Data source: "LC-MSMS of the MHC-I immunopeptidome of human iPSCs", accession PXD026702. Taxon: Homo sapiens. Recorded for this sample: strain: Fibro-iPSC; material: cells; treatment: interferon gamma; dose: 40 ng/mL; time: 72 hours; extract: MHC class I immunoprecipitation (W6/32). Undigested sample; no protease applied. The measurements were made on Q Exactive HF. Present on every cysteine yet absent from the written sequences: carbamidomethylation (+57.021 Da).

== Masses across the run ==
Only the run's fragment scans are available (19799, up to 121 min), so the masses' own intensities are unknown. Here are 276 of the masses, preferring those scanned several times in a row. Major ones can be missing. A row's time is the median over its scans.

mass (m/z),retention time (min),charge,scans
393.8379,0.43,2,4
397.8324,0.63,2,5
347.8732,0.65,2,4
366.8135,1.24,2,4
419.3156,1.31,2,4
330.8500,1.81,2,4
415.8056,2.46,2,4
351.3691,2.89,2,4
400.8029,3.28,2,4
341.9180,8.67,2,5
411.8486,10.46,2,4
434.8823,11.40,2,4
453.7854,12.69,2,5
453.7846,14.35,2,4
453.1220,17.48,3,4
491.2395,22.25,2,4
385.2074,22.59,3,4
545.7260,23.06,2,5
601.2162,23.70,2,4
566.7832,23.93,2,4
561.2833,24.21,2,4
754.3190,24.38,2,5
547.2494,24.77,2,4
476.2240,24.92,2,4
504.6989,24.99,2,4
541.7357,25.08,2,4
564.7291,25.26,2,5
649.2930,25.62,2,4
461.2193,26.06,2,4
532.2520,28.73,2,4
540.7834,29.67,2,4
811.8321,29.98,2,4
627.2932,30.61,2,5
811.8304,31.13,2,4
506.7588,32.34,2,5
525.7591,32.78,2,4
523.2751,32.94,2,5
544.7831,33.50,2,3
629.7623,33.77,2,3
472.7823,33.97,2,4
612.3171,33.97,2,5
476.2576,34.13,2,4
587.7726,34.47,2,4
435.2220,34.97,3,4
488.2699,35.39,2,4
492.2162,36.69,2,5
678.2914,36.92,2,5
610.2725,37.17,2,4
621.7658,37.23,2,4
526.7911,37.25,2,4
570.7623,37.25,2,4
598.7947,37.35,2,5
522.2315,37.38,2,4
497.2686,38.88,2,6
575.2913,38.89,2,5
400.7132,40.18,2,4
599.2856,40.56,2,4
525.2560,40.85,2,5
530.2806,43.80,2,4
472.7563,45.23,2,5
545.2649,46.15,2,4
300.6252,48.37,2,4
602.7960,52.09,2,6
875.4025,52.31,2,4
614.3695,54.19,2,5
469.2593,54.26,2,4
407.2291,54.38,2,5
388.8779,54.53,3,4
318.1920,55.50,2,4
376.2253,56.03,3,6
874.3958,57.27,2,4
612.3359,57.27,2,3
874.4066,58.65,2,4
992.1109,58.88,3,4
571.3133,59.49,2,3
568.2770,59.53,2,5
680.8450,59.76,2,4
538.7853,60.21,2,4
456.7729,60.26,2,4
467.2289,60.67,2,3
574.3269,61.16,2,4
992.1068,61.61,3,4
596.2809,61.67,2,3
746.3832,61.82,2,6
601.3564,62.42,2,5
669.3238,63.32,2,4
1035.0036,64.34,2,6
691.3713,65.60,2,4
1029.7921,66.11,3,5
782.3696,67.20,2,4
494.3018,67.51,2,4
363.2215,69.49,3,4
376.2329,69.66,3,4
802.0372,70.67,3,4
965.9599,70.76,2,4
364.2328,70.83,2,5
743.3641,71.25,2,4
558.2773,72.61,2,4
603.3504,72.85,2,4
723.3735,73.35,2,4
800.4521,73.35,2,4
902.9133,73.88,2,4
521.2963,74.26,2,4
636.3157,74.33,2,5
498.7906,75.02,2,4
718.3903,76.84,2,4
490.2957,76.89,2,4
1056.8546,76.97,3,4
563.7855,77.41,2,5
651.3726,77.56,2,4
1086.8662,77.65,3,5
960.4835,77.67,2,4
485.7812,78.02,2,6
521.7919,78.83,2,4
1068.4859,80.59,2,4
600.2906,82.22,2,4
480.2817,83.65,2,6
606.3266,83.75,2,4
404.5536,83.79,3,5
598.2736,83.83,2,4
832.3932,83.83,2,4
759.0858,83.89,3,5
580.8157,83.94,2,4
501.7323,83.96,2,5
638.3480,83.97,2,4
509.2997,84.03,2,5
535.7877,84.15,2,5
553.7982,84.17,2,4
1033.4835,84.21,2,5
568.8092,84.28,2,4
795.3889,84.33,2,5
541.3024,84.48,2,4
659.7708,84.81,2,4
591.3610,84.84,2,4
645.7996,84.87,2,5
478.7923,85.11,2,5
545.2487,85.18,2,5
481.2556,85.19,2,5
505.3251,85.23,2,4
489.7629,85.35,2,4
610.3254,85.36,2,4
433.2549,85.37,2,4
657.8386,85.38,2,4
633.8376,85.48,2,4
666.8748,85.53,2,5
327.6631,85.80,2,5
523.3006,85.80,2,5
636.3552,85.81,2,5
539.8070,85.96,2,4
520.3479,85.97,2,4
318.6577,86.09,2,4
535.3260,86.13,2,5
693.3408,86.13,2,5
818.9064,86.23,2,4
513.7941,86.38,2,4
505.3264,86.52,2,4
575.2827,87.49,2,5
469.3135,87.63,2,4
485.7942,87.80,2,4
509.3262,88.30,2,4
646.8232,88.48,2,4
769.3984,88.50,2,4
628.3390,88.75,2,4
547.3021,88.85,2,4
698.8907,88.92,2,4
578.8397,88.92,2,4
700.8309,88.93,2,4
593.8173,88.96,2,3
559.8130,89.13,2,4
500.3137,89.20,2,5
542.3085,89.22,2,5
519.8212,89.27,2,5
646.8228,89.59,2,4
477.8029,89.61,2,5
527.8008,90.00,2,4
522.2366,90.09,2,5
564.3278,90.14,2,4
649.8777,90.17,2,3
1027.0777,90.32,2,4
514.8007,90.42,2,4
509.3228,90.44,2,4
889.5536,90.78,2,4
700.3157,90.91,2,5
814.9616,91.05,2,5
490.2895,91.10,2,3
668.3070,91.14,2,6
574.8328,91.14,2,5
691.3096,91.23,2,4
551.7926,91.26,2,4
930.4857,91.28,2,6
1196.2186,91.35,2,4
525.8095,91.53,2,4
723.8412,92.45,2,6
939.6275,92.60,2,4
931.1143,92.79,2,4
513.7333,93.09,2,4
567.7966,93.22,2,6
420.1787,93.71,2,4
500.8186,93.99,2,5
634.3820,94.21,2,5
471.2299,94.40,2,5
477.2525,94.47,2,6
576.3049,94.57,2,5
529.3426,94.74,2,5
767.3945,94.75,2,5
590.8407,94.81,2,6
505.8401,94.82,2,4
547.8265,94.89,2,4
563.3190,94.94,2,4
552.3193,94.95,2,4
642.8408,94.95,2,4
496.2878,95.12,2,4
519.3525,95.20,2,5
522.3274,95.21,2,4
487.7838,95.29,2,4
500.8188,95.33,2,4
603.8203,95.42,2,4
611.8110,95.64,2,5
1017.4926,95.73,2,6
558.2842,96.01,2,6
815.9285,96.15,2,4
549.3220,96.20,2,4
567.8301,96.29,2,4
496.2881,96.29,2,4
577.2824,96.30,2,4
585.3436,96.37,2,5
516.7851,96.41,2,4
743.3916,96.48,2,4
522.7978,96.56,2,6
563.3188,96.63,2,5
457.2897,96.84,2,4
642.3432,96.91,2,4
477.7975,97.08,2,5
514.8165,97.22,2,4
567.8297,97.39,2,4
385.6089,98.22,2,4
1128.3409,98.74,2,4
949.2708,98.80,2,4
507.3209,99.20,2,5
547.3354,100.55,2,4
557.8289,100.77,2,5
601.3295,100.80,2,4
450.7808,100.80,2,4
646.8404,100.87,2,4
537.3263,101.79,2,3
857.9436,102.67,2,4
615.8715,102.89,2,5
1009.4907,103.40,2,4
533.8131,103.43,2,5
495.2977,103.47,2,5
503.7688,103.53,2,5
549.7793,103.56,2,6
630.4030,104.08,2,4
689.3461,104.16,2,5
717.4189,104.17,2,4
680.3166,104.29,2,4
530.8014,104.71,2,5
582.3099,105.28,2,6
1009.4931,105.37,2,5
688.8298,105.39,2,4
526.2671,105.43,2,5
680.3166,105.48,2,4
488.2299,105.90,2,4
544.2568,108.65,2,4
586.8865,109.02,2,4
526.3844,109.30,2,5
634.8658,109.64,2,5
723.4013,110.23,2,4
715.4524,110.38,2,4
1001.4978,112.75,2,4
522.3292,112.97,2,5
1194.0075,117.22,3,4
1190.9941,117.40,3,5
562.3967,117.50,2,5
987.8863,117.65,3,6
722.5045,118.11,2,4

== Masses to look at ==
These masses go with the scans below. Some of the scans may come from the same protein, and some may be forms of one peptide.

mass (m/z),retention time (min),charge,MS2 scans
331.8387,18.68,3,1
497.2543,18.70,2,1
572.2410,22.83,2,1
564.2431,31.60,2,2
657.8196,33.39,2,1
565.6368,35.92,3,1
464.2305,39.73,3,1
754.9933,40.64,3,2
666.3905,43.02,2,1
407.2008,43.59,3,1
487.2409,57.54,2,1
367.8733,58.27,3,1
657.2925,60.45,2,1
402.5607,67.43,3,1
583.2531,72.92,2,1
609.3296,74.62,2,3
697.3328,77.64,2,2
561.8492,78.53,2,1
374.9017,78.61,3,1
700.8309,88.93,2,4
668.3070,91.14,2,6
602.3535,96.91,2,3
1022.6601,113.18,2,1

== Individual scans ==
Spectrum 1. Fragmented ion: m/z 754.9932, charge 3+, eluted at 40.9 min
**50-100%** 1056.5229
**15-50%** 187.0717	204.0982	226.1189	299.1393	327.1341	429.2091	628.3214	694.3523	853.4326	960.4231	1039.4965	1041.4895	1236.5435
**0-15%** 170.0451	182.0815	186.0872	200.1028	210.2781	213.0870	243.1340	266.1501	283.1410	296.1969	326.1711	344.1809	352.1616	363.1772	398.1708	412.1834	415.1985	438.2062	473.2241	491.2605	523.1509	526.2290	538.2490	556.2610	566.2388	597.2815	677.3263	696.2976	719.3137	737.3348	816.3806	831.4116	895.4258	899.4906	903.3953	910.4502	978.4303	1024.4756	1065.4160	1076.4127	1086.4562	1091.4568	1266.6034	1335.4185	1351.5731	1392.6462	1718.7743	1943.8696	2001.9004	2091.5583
Fragment ions: no assignments
Plausible peptides: none found

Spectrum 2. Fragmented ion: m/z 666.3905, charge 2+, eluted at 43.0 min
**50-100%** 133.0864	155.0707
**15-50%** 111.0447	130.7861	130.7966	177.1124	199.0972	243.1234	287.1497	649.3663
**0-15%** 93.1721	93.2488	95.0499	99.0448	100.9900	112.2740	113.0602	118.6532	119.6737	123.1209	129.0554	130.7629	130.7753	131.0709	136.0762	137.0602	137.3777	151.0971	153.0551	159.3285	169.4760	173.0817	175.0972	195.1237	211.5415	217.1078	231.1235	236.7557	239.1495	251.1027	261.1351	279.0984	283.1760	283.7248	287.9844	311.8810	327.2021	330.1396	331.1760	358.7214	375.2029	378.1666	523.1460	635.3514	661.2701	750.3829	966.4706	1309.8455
Fragment ions: no assignments
Plausible peptides: unknown

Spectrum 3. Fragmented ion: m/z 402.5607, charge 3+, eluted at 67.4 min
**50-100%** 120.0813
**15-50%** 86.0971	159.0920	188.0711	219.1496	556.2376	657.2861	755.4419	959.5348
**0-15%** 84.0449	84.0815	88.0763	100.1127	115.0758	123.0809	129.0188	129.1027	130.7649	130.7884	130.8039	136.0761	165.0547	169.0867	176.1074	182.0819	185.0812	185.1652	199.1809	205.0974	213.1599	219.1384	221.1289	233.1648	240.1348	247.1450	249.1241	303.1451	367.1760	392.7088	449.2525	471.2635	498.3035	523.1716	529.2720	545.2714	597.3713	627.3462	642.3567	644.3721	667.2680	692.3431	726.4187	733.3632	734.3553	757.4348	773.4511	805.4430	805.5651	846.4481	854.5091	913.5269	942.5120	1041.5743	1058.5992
Fragment ions: 205.0974: y1, 733.3632: y5, 846.4481: y6, 959.5348: y7, 1058.5992: y8, 247.1450: b2, 942.5120: y7-NH3, 471.2635: y7-H2O++, 1041.5743: y8-NH3, 219.1496: a2, 185.1652: internal VI-CO, 213.1599: internal VI, 498.3035: internal ILRD, 529.2720: internal RDEK, 84.0449: immonium E-H2O, 84.0815: immonium K-NH3, 86.0971: immonium L/I, 120.0813: immonium F, 159.0920: immonium W
Plausible peptides:
1) FVILRDEKW: 95%
Protein: Tyrosine--tRNA ligase, cytoplasmic (YARS1, P54577)

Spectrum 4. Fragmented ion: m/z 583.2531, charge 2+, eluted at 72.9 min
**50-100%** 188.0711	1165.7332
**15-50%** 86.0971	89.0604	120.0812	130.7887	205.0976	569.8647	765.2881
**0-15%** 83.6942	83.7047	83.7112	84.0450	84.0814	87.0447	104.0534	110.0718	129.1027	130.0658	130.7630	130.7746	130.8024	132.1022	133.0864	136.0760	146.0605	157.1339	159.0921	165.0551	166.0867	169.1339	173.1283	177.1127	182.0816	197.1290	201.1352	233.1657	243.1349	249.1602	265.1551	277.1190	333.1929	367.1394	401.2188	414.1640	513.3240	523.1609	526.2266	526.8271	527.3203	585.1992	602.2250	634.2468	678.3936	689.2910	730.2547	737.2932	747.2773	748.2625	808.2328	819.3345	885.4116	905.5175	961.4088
Fragment ions: 205.0976: y1, 401.2188: y3, 634.2468: b6, 765.2881: b7, 961.4088: b9, 747.2773: b7-H2O, 748.2625: b7-NH3, 737.2932: a7, 104.0534: immonium M, 136.0760: immonium Y, 159.0921: immonium W
Plausible peptides:
1) YPDSNGMPVW: 90%
Protein: Protein Hikeshi (HIKESHI, Q53FT3)

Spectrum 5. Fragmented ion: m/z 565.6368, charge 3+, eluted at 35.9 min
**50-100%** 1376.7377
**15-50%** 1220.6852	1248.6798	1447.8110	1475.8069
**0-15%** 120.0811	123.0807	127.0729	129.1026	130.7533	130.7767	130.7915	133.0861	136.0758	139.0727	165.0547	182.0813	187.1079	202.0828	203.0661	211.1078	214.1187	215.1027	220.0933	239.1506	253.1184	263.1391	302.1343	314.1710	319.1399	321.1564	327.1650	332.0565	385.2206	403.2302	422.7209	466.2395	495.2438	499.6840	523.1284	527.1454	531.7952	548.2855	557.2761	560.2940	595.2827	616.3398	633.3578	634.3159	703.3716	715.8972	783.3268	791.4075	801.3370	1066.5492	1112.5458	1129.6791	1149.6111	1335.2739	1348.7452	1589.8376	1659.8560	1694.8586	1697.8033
Fragment ions: 220.0933: y2, 403.2302: b7++, 531.7952: b10++, 1149.6111: b11, 1248.6798: b12, 1376.7377: b13, 1475.8069: b14, 1589.8376: b15, 202.0828: y2-H2O, 203.0661: y2-NH3, 302.1343: y3-NH3, 1220.6852: a12, 1348.7452: a13, 1447.8110: a14, 187.1079: internal SV, 214.1187: internal VN, 136.0758: immonium Y
Plausible peptides:
1) KRGSYRGGSISVQVNS: 90%
Protein: Nucleolar and coiled-body phosphoprotein 1 (NOLC1, Q14978)

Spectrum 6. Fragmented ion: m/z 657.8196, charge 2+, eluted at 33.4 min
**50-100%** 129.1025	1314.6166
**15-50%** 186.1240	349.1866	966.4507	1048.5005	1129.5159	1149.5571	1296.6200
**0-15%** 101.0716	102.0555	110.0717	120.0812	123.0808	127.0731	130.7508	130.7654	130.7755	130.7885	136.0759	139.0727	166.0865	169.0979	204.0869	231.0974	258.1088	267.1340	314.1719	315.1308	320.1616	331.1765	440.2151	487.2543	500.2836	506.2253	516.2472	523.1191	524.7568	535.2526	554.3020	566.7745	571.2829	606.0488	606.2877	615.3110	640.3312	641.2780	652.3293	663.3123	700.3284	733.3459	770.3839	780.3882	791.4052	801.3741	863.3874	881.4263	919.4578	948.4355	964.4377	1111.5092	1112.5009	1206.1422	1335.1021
Fragment ions: 166.0865: y1, 267.1340: y2, 652.3293: y5, 780.3882: y7, 966.4507: y9, 1129.5159: y10, 186.1240: b2, 349.1866: b3, 535.2526: b5, 663.3123: b7, 791.4052: b8, 919.4578: b9, 1048.5005: b10, 524.7568: b10++, 1149.5571: b11, 506.2253: y4-H2O, 948.4355: y9-H2O, 1111.5092: y10-H2O, 1112.5009: y10-NH3, 169.0979: b2-NH3, 331.1765: b3-H2O, 516.2472: b10-NH3++, 231.0974: internal ET, 258.1088: internal QE, 315.1308: internal GEGA, 487.2543: internal KQET, 101.0716: immonium Q, 102.0555: immonium E, 120.0812: immonium F, 136.0759: immonium Y
Plausible peptides:
1) GKYGEGAKQETF: 99%
Protein: Solute carrier family 35 member B1 (SLC35B1, P78383)

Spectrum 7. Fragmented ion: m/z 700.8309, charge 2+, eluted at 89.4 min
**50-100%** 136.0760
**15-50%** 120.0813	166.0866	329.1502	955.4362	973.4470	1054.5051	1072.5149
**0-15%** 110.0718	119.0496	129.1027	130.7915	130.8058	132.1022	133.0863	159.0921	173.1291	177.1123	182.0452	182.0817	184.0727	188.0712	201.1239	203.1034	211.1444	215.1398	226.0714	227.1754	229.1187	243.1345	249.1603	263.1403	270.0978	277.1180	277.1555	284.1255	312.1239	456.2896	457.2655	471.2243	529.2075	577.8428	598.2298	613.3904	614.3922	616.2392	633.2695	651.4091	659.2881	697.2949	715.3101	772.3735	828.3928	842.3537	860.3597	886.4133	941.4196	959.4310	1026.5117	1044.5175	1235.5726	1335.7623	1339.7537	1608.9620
Fragment ions: 166.0866: y1, 329.1502: y2, 211.1444: b2, 772.3735: b7, 886.4133: b9, 973.4470: b10, 1072.5149: b11, 1235.5726: b12, 955.4362: b10-H2O, 1054.5051: b11-H2O, 1044.5175: a11, 263.1403: internal VY, 284.1255: internal PEG, 471.2243: internal PFPE, 529.2075: internal PEGMGG, 659.2881: internal PFPEGM, 120.0813: immonium F, 136.0760: immonium Y
Plausible peptides:
1) IPFPEGMGGSVYF: 99%
Protein: Protein Hikeshi (HIKESHI, Q53FT3)

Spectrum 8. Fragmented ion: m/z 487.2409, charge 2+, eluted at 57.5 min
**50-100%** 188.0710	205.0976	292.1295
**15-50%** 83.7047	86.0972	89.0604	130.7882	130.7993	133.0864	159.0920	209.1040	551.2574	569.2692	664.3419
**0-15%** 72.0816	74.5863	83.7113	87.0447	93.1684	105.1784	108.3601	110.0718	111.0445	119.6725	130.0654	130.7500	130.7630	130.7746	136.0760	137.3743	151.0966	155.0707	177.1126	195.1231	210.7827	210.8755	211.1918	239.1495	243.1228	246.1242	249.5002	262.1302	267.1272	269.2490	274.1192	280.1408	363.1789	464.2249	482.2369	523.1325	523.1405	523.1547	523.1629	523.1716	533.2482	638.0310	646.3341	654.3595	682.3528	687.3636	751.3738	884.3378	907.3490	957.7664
Fragment ions: 205.0976: y1, 292.1295: y2, 209.1040: b2, 280.1408: b3, 482.2369: b5, 569.2692: b6, 682.3528: b7, 274.1192: y2-H2O, 262.1302: b3-H2O, 363.1789: b4-H2O, 464.2249: b5-H2O, 551.2574: b6-H2O, 664.3419: b7-H2O, 751.3738: b8-H2O, 654.3595: a7, 86.0972: immonium L/I, 110.0718: immonium H, 159.0920: immonium W
Plausible peptides:
1) HAATTSLSW: 99%
Protein: Hypoxia-inducible factor 1-alpha (HIF1A, Q16665)

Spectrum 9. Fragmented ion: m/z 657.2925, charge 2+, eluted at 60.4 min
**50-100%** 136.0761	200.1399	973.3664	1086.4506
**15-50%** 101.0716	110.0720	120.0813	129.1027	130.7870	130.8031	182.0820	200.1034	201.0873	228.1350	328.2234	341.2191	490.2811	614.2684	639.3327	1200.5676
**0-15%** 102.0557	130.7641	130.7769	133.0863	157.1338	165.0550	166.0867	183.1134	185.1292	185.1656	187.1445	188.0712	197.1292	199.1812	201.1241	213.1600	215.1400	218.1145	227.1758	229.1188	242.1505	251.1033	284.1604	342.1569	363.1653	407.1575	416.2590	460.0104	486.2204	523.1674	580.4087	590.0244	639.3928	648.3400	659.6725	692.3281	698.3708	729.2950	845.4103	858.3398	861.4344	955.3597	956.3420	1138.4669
Fragment ions: 342.1569: y2, 614.2684: y5, 729.2950: y6, 858.3398: y7, 973.3664: y8, 1086.4506: y9, 228.1350: b2, 341.2191: b3, 955.3597: y8-H2O, 956.3420: y8-NH3, 200.1399: a2, 102.0557: immonium E, 110.0720: immonium H
Plausible peptides:
1) NLIDEDGTNHW: 99%
Protein: Ran-binding protein 6 (RANBP6, O60518)

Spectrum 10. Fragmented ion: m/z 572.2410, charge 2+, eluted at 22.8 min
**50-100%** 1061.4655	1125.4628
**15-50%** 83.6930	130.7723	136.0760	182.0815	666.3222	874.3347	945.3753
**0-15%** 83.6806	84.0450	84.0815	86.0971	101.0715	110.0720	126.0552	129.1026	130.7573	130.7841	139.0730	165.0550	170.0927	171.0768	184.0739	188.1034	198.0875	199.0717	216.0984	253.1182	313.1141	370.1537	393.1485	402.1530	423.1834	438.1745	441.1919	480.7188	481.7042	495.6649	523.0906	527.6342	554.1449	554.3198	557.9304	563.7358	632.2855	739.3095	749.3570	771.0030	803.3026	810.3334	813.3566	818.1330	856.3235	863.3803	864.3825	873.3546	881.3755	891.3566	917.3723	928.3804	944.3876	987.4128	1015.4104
Fragment ions: 182.0815: y1, 253.1182: y2, 666.3222: y6, 813.3566: y7, 928.3804: y8, 1015.4104: y9, 216.0984: b2, 891.3566: b8, 481.7042: b9++, 749.3570: y7-CH4SO, 864.3825: y8-CH4SO, 198.0875: b2-H2O, 199.0717: b2-NH3, 313.1141: b3-H2O, 803.3026: b7-NH3, 402.1530: b7-NH3++, 873.3546: b8-H2O, 874.3347: b8-NH3, 944.3876: b9-H2O, 945.3753: b9-NH3, 101.0715: a1, 188.1034: a2, 84.0450: immonium E-H2O, 136.0760: immonium Y
Plausible peptides:
1) QSDM(+15.99)GREAAY: 99%
Protein: Transmembrane protein 160 (TMEM160, Q9NX00)

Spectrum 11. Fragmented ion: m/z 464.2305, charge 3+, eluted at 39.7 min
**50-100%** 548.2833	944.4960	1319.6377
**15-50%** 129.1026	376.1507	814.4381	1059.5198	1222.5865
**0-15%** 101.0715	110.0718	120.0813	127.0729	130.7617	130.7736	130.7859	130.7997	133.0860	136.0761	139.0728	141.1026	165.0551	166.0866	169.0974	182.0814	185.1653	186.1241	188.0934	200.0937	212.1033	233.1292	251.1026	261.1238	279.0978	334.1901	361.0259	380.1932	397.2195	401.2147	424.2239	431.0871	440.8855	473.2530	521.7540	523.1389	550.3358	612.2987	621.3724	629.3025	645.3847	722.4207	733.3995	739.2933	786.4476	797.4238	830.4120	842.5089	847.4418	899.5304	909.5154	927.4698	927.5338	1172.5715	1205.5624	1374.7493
Fragment ions: 166.0866: y1, 548.2833: y4, 733.3995: y6, 847.4418: y7, 424.2239: y7++, 944.4960: y8, 1059.5198: y9, 1222.5865: y10, 1319.6377: y11, 169.0974: b2, 830.4120: y7-NH3, 927.4698: y8-NH3, 521.7540: y9-NH3++, 1205.5624: y10-NH3, 141.1026: a2, 186.1241: internal GK, 212.1033: internal PN, 233.1292: internal PY-CO, 251.1026: internal YD-CO, 261.1238: internal PY, 279.0978: internal YD, 376.1507: internal PYD, 397.2195: internal PNGK, 120.0813: immonium F, 136.0761: immonium Y
Plausible peptides:
1) APYDPNGKPERF: 99%
Protein: DNA-directed RNA polymerase II subunit RPB3 (POLR2C, P19387)

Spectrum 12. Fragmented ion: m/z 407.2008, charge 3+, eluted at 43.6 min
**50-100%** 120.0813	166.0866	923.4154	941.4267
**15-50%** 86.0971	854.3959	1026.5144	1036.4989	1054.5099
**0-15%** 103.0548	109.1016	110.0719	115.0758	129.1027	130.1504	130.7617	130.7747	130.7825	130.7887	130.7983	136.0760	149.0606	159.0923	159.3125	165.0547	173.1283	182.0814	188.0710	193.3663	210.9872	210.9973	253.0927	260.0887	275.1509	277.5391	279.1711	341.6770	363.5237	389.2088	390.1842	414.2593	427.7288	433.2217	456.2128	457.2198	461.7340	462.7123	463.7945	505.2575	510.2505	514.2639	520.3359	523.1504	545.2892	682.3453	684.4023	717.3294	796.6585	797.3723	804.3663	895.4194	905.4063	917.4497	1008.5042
Fragment ions: 166.0866: y1, 279.1711: y2, 545.2892: b4, 682.3453: b5, 341.6770: b5++, 797.3723: b6, 854.3959: b7, 941.4267: b8, 1054.5099: b9, 390.1842: b6-H2O++, 923.4154: b8-H2O, 1036.4989: b9-H2O, 1026.5144: a9, 253.0927: internal HD, 260.0887: internal DGS, 86.0971: immonium L/I, 110.0719: immonium H, 120.0813: immonium F
Plausible peptides:
1) RKMEHDGSLF: 99%
Protein: Hypoxia-inducible factor 1-alpha (HIF1A, Q16665)

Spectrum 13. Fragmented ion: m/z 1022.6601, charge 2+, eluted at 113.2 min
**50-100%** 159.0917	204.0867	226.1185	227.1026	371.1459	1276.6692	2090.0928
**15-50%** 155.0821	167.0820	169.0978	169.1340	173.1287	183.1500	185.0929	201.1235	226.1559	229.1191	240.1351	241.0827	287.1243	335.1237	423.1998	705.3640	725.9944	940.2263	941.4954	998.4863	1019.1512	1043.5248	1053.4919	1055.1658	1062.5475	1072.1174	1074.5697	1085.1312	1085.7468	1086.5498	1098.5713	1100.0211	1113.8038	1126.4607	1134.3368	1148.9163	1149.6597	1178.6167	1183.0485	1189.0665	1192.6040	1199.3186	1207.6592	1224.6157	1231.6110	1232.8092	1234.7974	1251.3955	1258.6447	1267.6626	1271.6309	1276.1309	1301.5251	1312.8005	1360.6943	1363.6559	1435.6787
Fragment ions: no assignments
Plausible peptides: none found

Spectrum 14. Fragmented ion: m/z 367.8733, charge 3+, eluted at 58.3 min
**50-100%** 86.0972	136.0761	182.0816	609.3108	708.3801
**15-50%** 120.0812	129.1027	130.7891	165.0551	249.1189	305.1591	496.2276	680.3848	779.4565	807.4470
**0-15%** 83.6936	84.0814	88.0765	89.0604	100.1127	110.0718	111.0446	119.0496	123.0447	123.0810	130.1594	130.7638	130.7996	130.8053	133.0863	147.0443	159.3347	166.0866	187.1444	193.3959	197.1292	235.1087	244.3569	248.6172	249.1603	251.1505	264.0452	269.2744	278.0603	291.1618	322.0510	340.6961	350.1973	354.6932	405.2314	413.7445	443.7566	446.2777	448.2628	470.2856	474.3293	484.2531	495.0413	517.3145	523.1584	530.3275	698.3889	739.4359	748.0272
Fragment ions: 182.0816: y1, 496.2276: b4, 248.6172: b4++, 609.3108: b5, 305.1591: b5++, 708.3801: b6, 354.6932: b6++, 807.4470: b7, 680.3848: a6, 779.4565: a7, 86.0972: immonium L/I, 110.0718: immonium H, 136.0761: immonium Y
Plausible peptides:
1) RHSDIVVLY: 99%
Protein: E3 ubiquitin-protein ligase RFWD3 (RFWD3, Q6PCD5)

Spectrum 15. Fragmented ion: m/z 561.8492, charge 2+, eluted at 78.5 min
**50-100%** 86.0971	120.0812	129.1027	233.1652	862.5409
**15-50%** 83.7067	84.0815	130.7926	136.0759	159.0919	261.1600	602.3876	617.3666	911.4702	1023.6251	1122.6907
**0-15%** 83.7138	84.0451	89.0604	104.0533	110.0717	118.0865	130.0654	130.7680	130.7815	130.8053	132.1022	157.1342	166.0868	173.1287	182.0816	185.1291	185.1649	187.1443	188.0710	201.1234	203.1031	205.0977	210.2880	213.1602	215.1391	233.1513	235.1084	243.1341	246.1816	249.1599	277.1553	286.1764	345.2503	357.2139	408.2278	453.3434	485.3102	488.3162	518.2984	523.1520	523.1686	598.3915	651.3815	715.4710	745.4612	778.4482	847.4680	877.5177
Fragment ions: 118.0865: y1, 246.1816: y2, 345.2503: y3, 602.3876: y5, 715.4710: y6, 862.5409: y7, 488.3162: y8++, 261.1600: b2, 408.2278: b3, 778.4482: b6, 877.5177: b7, 233.1652: a2, 1122.6907: p, 357.2139: internal KEV, 485.3102: internal KEVK, 518.2984: internal FLKE, 84.0451: immonium E-H2O, 84.0815: immonium K-NH3, 86.0971: immonium L/I, 120.0812: immonium F
Plausible peptides:
1) FLFLKEVKV: 99%
Protein: LINE-1 type transposase domain-containing protein 1 (L1TD1, Q5T7N2)

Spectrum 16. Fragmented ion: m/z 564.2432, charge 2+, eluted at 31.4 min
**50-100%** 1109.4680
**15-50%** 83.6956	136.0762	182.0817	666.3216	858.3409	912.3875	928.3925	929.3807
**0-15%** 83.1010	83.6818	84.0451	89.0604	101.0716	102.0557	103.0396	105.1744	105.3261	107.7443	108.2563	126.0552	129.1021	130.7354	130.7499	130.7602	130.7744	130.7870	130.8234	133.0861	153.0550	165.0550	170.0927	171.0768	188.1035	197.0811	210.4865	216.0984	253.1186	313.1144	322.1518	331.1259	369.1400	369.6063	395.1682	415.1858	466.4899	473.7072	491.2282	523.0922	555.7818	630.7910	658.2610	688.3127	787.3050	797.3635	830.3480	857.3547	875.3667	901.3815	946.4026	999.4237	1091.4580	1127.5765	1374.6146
Against scan 10, this peptide measures about 16.00 Da lighter. Shared peaks include scan 10's b2, y1, y2 and y6. Moved by the same mass, divided by the ion's charge: that scan's b8 to 875.3667, b9++ to 473.7072, y7 to 797.3635, y8 to 912.3875, y9 to 999.4237.
Fragment ions: 182.0817: y1, 253.1186: y2, 666.3216: y6, 797.3635: y7, 912.3875: y8, 999.4237: y9, 216.0984: b2, 331.1259: b3, 875.3667: b8, 946.4026: b9, 473.7072: b9++, 313.1144: b3-H2O, 658.2610: b6-NH3, 787.3050: b7-NH3, 857.3547: b8-H2O, 858.3409: b8-NH3, 928.3925: b9-H2O, 929.3807: b9-NH3, 101.0716: a1, 188.1035: a2, 84.0451: immonium E-H2O, 102.0557: immonium E, 136.0762: immonium Y
Plausible peptides:
1) QSDMGREAAY: 99%
Protein: Transmembrane protein 160 (TMEM160, Q9NX00)

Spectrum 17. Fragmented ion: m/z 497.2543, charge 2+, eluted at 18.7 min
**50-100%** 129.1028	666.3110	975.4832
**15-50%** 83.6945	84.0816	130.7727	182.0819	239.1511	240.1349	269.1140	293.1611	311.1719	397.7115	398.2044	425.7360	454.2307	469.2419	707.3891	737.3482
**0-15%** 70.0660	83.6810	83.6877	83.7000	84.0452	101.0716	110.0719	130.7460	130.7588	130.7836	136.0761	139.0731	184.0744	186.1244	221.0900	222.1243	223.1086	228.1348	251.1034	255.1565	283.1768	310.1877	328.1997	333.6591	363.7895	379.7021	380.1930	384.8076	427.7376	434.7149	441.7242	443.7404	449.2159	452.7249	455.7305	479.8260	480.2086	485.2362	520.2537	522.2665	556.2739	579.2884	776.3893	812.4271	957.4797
Fragment ions: 182.0819: y1, 269.1140: y2, 454.2307: y4, 666.3110: y6, 333.6591: y6++, 737.3482: y7, 328.1997: b3, 812.4271: b8, 251.1034: y2-H2O, 239.1511: b2-H2O, 240.1349: b2-NH3, 310.1877: b3-H2O, 311.1719: b3-NH3, 522.2665: b5-H2O, 579.2884: b6-H2O, 707.3891: b7-H2O, 397.7115: b8-H2O++, 398.2044: b8-NH3++, 101.0716: a1, 186.1244: internal GK, 485.2362: internal PDGKS, 70.0660: immonium P, 84.0452: immonium Q-NH3, 84.0816: immonium K-NH3, 136.0761: immonium Y
Plausible peptides:
1) QKAPDGKSY: 99%
Protein: NmrA-like family domain-containing protein 1 (NMRAL1, Q9HBL8)

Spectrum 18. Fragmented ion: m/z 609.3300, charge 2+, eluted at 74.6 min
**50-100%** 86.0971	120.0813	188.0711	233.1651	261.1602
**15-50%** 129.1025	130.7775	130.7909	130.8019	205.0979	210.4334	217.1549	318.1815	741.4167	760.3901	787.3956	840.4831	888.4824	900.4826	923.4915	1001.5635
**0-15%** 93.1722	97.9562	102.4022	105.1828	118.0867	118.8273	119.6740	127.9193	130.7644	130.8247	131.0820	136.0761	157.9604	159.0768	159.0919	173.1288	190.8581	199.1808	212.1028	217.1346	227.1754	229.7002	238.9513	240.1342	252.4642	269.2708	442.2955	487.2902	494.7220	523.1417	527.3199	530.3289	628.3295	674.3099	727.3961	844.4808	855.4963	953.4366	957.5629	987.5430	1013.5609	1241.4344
Fragment ions: 205.0979: y1, 318.1815: y2, 159.0768: b2, 674.3099: b7, 787.3956: b8, 900.4826: b9, 1013.5609: b10, 131.0820: a2, 86.0971: immonium L/I, 159.0919: immonium W
Plausible peptides:
1) SASQDGKLIIW: 99%
Protein: Guanine nucleotide-binding protein G(I)/G(S)/G(T) subunit beta-2 (GNB2, P62879) (or a close relative)
Further peaks fit a co-eluting peptide: FLIEEQKIVV (2+, m/z 609.36): 118.0867: y1, 217.1549: y2, 261.1602: b2, 760.3901: b6, 844.4808: y7, 888.4824: b7, 957.5629: y8, 1001.5635: b8

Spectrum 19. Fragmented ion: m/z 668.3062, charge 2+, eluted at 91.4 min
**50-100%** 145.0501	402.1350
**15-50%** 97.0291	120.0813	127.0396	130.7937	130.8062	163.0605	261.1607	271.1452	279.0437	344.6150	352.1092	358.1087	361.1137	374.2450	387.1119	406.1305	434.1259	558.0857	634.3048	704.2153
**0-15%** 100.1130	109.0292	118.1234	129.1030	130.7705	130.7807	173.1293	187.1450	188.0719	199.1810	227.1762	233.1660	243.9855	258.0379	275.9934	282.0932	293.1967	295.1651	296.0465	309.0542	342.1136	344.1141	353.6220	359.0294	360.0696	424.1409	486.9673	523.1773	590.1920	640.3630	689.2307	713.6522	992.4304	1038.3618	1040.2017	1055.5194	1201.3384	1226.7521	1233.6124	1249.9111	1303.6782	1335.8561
Fragment ions: no assignments
Plausible peptides: no peptide assigned

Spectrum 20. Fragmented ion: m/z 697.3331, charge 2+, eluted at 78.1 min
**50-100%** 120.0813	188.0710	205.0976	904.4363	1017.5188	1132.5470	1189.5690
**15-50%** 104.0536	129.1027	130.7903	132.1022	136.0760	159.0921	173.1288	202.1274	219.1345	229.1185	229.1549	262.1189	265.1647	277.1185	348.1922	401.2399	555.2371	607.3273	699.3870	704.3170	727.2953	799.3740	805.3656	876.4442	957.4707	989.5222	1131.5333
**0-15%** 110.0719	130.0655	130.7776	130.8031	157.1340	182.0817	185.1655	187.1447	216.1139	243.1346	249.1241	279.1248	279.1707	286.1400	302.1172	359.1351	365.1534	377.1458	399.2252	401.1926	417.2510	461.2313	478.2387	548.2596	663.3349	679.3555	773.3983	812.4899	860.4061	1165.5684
Fragment ions: 205.0976: y1, 262.1189: y2, 377.1458: y3, 1165.5684: y10, 704.3170: b6, 805.3656: b7, 904.4363: b8, 1017.5188: b9, 1132.5470: b10, 1189.5690: b11, 359.1351: y3-H2O, 876.4442: a8, 989.5222: a9, 286.1400: internal IDG, 104.0536: immonium M, 120.0813: immonium F, 159.0921: immonium W
Plausible peptides:
1) MPFRGDTVIDGW: 98%
Protein: Tubulin-specific chaperone D (TBCD, Q9BTW9)

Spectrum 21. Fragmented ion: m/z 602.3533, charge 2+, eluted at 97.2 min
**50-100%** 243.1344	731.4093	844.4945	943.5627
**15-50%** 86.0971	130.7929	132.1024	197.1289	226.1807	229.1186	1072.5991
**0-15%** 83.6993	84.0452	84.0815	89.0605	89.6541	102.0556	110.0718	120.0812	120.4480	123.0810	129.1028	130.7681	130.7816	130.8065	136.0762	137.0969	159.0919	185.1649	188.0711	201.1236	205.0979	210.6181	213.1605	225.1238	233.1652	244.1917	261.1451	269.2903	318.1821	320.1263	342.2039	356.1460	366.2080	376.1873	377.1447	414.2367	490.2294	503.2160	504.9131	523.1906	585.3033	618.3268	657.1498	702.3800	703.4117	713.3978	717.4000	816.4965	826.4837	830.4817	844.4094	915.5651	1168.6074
Fragment ions: 132.1024: y1, 261.1451: y2, 414.2367: b4, 618.3268: b6, 731.4093: b7, 366.2080: b7++, 844.4945: b8, 943.5627: b9, 1072.5991: b10, 243.1344: y2-H2O, 342.2039: y3-H2O, 713.3978: b7-H2O, 826.4837: b8-H2O, 703.4117: a7, 816.4965: a8, 915.5651: a9, 185.1649: internal LV-CO, 201.1236: internal VE-CO, 205.0979: internal FG, 213.1605: internal LV, 229.1186: internal VE, 318.1821: internal FGL, 320.1263: internal GDF, 377.1447: internal GDFG, 84.0452: immonium E-H2O, 84.0815: immonium K-NH3, 86.0971: immonium L/I, 102.0556: immonium E, 120.0812: immonium F
Plausible peptides:
1) KLGDFGLLVEL: 99%
Protein: Membrane-associated tyrosine- and threonine-specific cdc2-inhibitory kinase (PKMYT1, Q99640)

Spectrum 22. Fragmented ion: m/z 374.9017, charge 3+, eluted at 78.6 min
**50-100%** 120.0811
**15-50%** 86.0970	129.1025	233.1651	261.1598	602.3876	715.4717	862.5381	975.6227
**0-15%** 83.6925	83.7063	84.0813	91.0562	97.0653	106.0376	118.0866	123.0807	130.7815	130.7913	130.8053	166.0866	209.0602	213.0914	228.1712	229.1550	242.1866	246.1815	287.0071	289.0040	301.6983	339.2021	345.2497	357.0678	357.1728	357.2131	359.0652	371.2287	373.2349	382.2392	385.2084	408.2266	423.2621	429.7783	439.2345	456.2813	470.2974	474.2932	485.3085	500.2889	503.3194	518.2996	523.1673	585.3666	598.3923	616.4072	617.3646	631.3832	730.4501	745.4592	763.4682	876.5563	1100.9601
Same neutral mass as scan 15, in a different charge state and at about the same time. The peaks in common include that scan's b2, b3, y1, y2, y3, y5, y6 and y7.
Fragment ions: 118.0866: y1, 246.1815: y2, 345.2497: y3, 474.2932: y4, 602.3876: y5, 301.6983: y5++, 715.4717: y6, 862.5381: y7, 975.6227: y8, 261.1598: b2, 408.2266: b3, 228.1712: y2-H2O, 229.1550: y2-NH3, 456.2813: y4-H2O, 585.3666: y5-NH3, 423.2621: y7-NH3++, 233.1651: a2, 242.1866: internal LK, 339.2021: internal KEV-H2O, 357.2131: internal KEV, 371.2287: internal LKE, 470.2974: internal LKEV, 485.3085: internal KEVK, 518.2996: internal FLKE, 84.0813: immonium K-NH3, 86.0970: immonium L/I, 120.0811: immonium F
Plausible peptides:
1) FLFLKEVKV: 99%
Protein: LINE-1 type transposase domain-containing protein 1 (L1TD1, Q5T7N2)

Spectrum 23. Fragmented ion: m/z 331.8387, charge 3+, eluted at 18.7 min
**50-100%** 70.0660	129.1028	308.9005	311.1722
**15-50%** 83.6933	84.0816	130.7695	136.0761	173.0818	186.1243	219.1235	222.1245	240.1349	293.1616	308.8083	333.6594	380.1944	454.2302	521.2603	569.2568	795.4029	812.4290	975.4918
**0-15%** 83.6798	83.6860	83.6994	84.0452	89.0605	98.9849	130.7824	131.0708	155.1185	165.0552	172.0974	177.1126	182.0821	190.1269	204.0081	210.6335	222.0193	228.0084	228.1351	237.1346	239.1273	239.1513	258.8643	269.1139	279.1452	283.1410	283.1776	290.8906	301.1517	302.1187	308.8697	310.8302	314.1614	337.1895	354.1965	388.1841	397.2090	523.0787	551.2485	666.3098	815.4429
Same neutral mass as scan 17, in a different charge state and at about the same time. The peaks in common include scan 17's b8, y1, y2, y4, y6 and y6++.
Fragment ions: 182.0821: y1, 269.1139: y2, 397.2090: y3, 454.2302: y4, 569.2568: y5, 666.3098: y6, 333.6594: y6++, 812.4290: b8, 551.2485: y5-H2O, 239.1513: b2-H2O, 240.1349: b2-NH3, 311.1722: b3-NH3, 354.1965: b7-H2O++, 795.4029: b8-NH3, 301.1517: internal DGK, 388.1841: internal DGKS, 70.0660: immonium P, 84.0452: immonium Q-NH3, 84.0816: immonium K-NH3, 136.0761: immonium Y
Plausible peptides:
1) QKAPDGKSY: 99%
Protein: NmrA-like family domain-containing protein 1 (NMRAL1, Q9HBL8)

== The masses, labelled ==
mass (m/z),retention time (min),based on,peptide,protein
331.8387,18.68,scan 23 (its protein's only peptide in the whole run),QKAPDGKSY,NMRAL1 (rests on one peptide)
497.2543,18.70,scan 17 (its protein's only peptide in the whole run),QKAPDGKSY,NMRAL1 (rests on one peptide)
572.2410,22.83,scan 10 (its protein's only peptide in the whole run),QSDM(+15.99)GREAAY,TMEM160 (rests on one peptide)
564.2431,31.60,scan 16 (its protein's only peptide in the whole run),QSDMGREAAY,TMEM160 (rests on one peptide)
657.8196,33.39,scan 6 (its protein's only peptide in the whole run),GKYGEGAKQETF,SLC35B1 (rests on one peptide)
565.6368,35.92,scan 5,KRGSYRGGSISVQVNS,NOLC1
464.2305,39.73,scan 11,APYDPNGKPERF,POLR2C
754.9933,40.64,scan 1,unlabelled,-
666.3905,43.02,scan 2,unlabelled,-
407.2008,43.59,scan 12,RKMEHDGSLF,HIF1A
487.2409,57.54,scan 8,HAATTSLSW,HIF1A
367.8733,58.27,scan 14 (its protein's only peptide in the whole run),RHSDIVVLY,RFWD3 (rests on one peptide)
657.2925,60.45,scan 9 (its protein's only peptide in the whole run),NLIDEDGTNHW,RANBP6 (rests on one peptide)
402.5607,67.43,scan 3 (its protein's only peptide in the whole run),FVILRDEKW,YARS1 (rests on one peptide)
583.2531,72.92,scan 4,YPDSNGMPVW,HIKESHI
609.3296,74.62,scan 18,SASQDGKLIIW,GNB2 (or a close relative)
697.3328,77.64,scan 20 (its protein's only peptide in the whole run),MPFRGDTVIDGW,TBCD (rests on one peptide)
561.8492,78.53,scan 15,FLFLKEVKV,L1TD1
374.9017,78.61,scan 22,FLFLKEVKV,L1TD1
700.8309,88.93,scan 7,IPFPEGMGGSVYF,HIKESHI
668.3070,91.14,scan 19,unlabelled,-
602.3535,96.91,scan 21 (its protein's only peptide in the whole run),KLGDFGLLVEL,PKMYT1 (rests on one peptide)
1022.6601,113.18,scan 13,unlabelled,-

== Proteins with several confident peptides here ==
- Scans 4 and 7: 2 peptides of Protein Hikeshi (HIKESHI, Q53FT3). These scans cover residues 44-56 and 58-67 of its 197 residues.
- Scans 8 and 12: 2 peptides of Hypoxia-inducible factor 1-alpha (HIF1A, Q16665). These scans cover residues 720-729 and 744-752 of its 826 residues.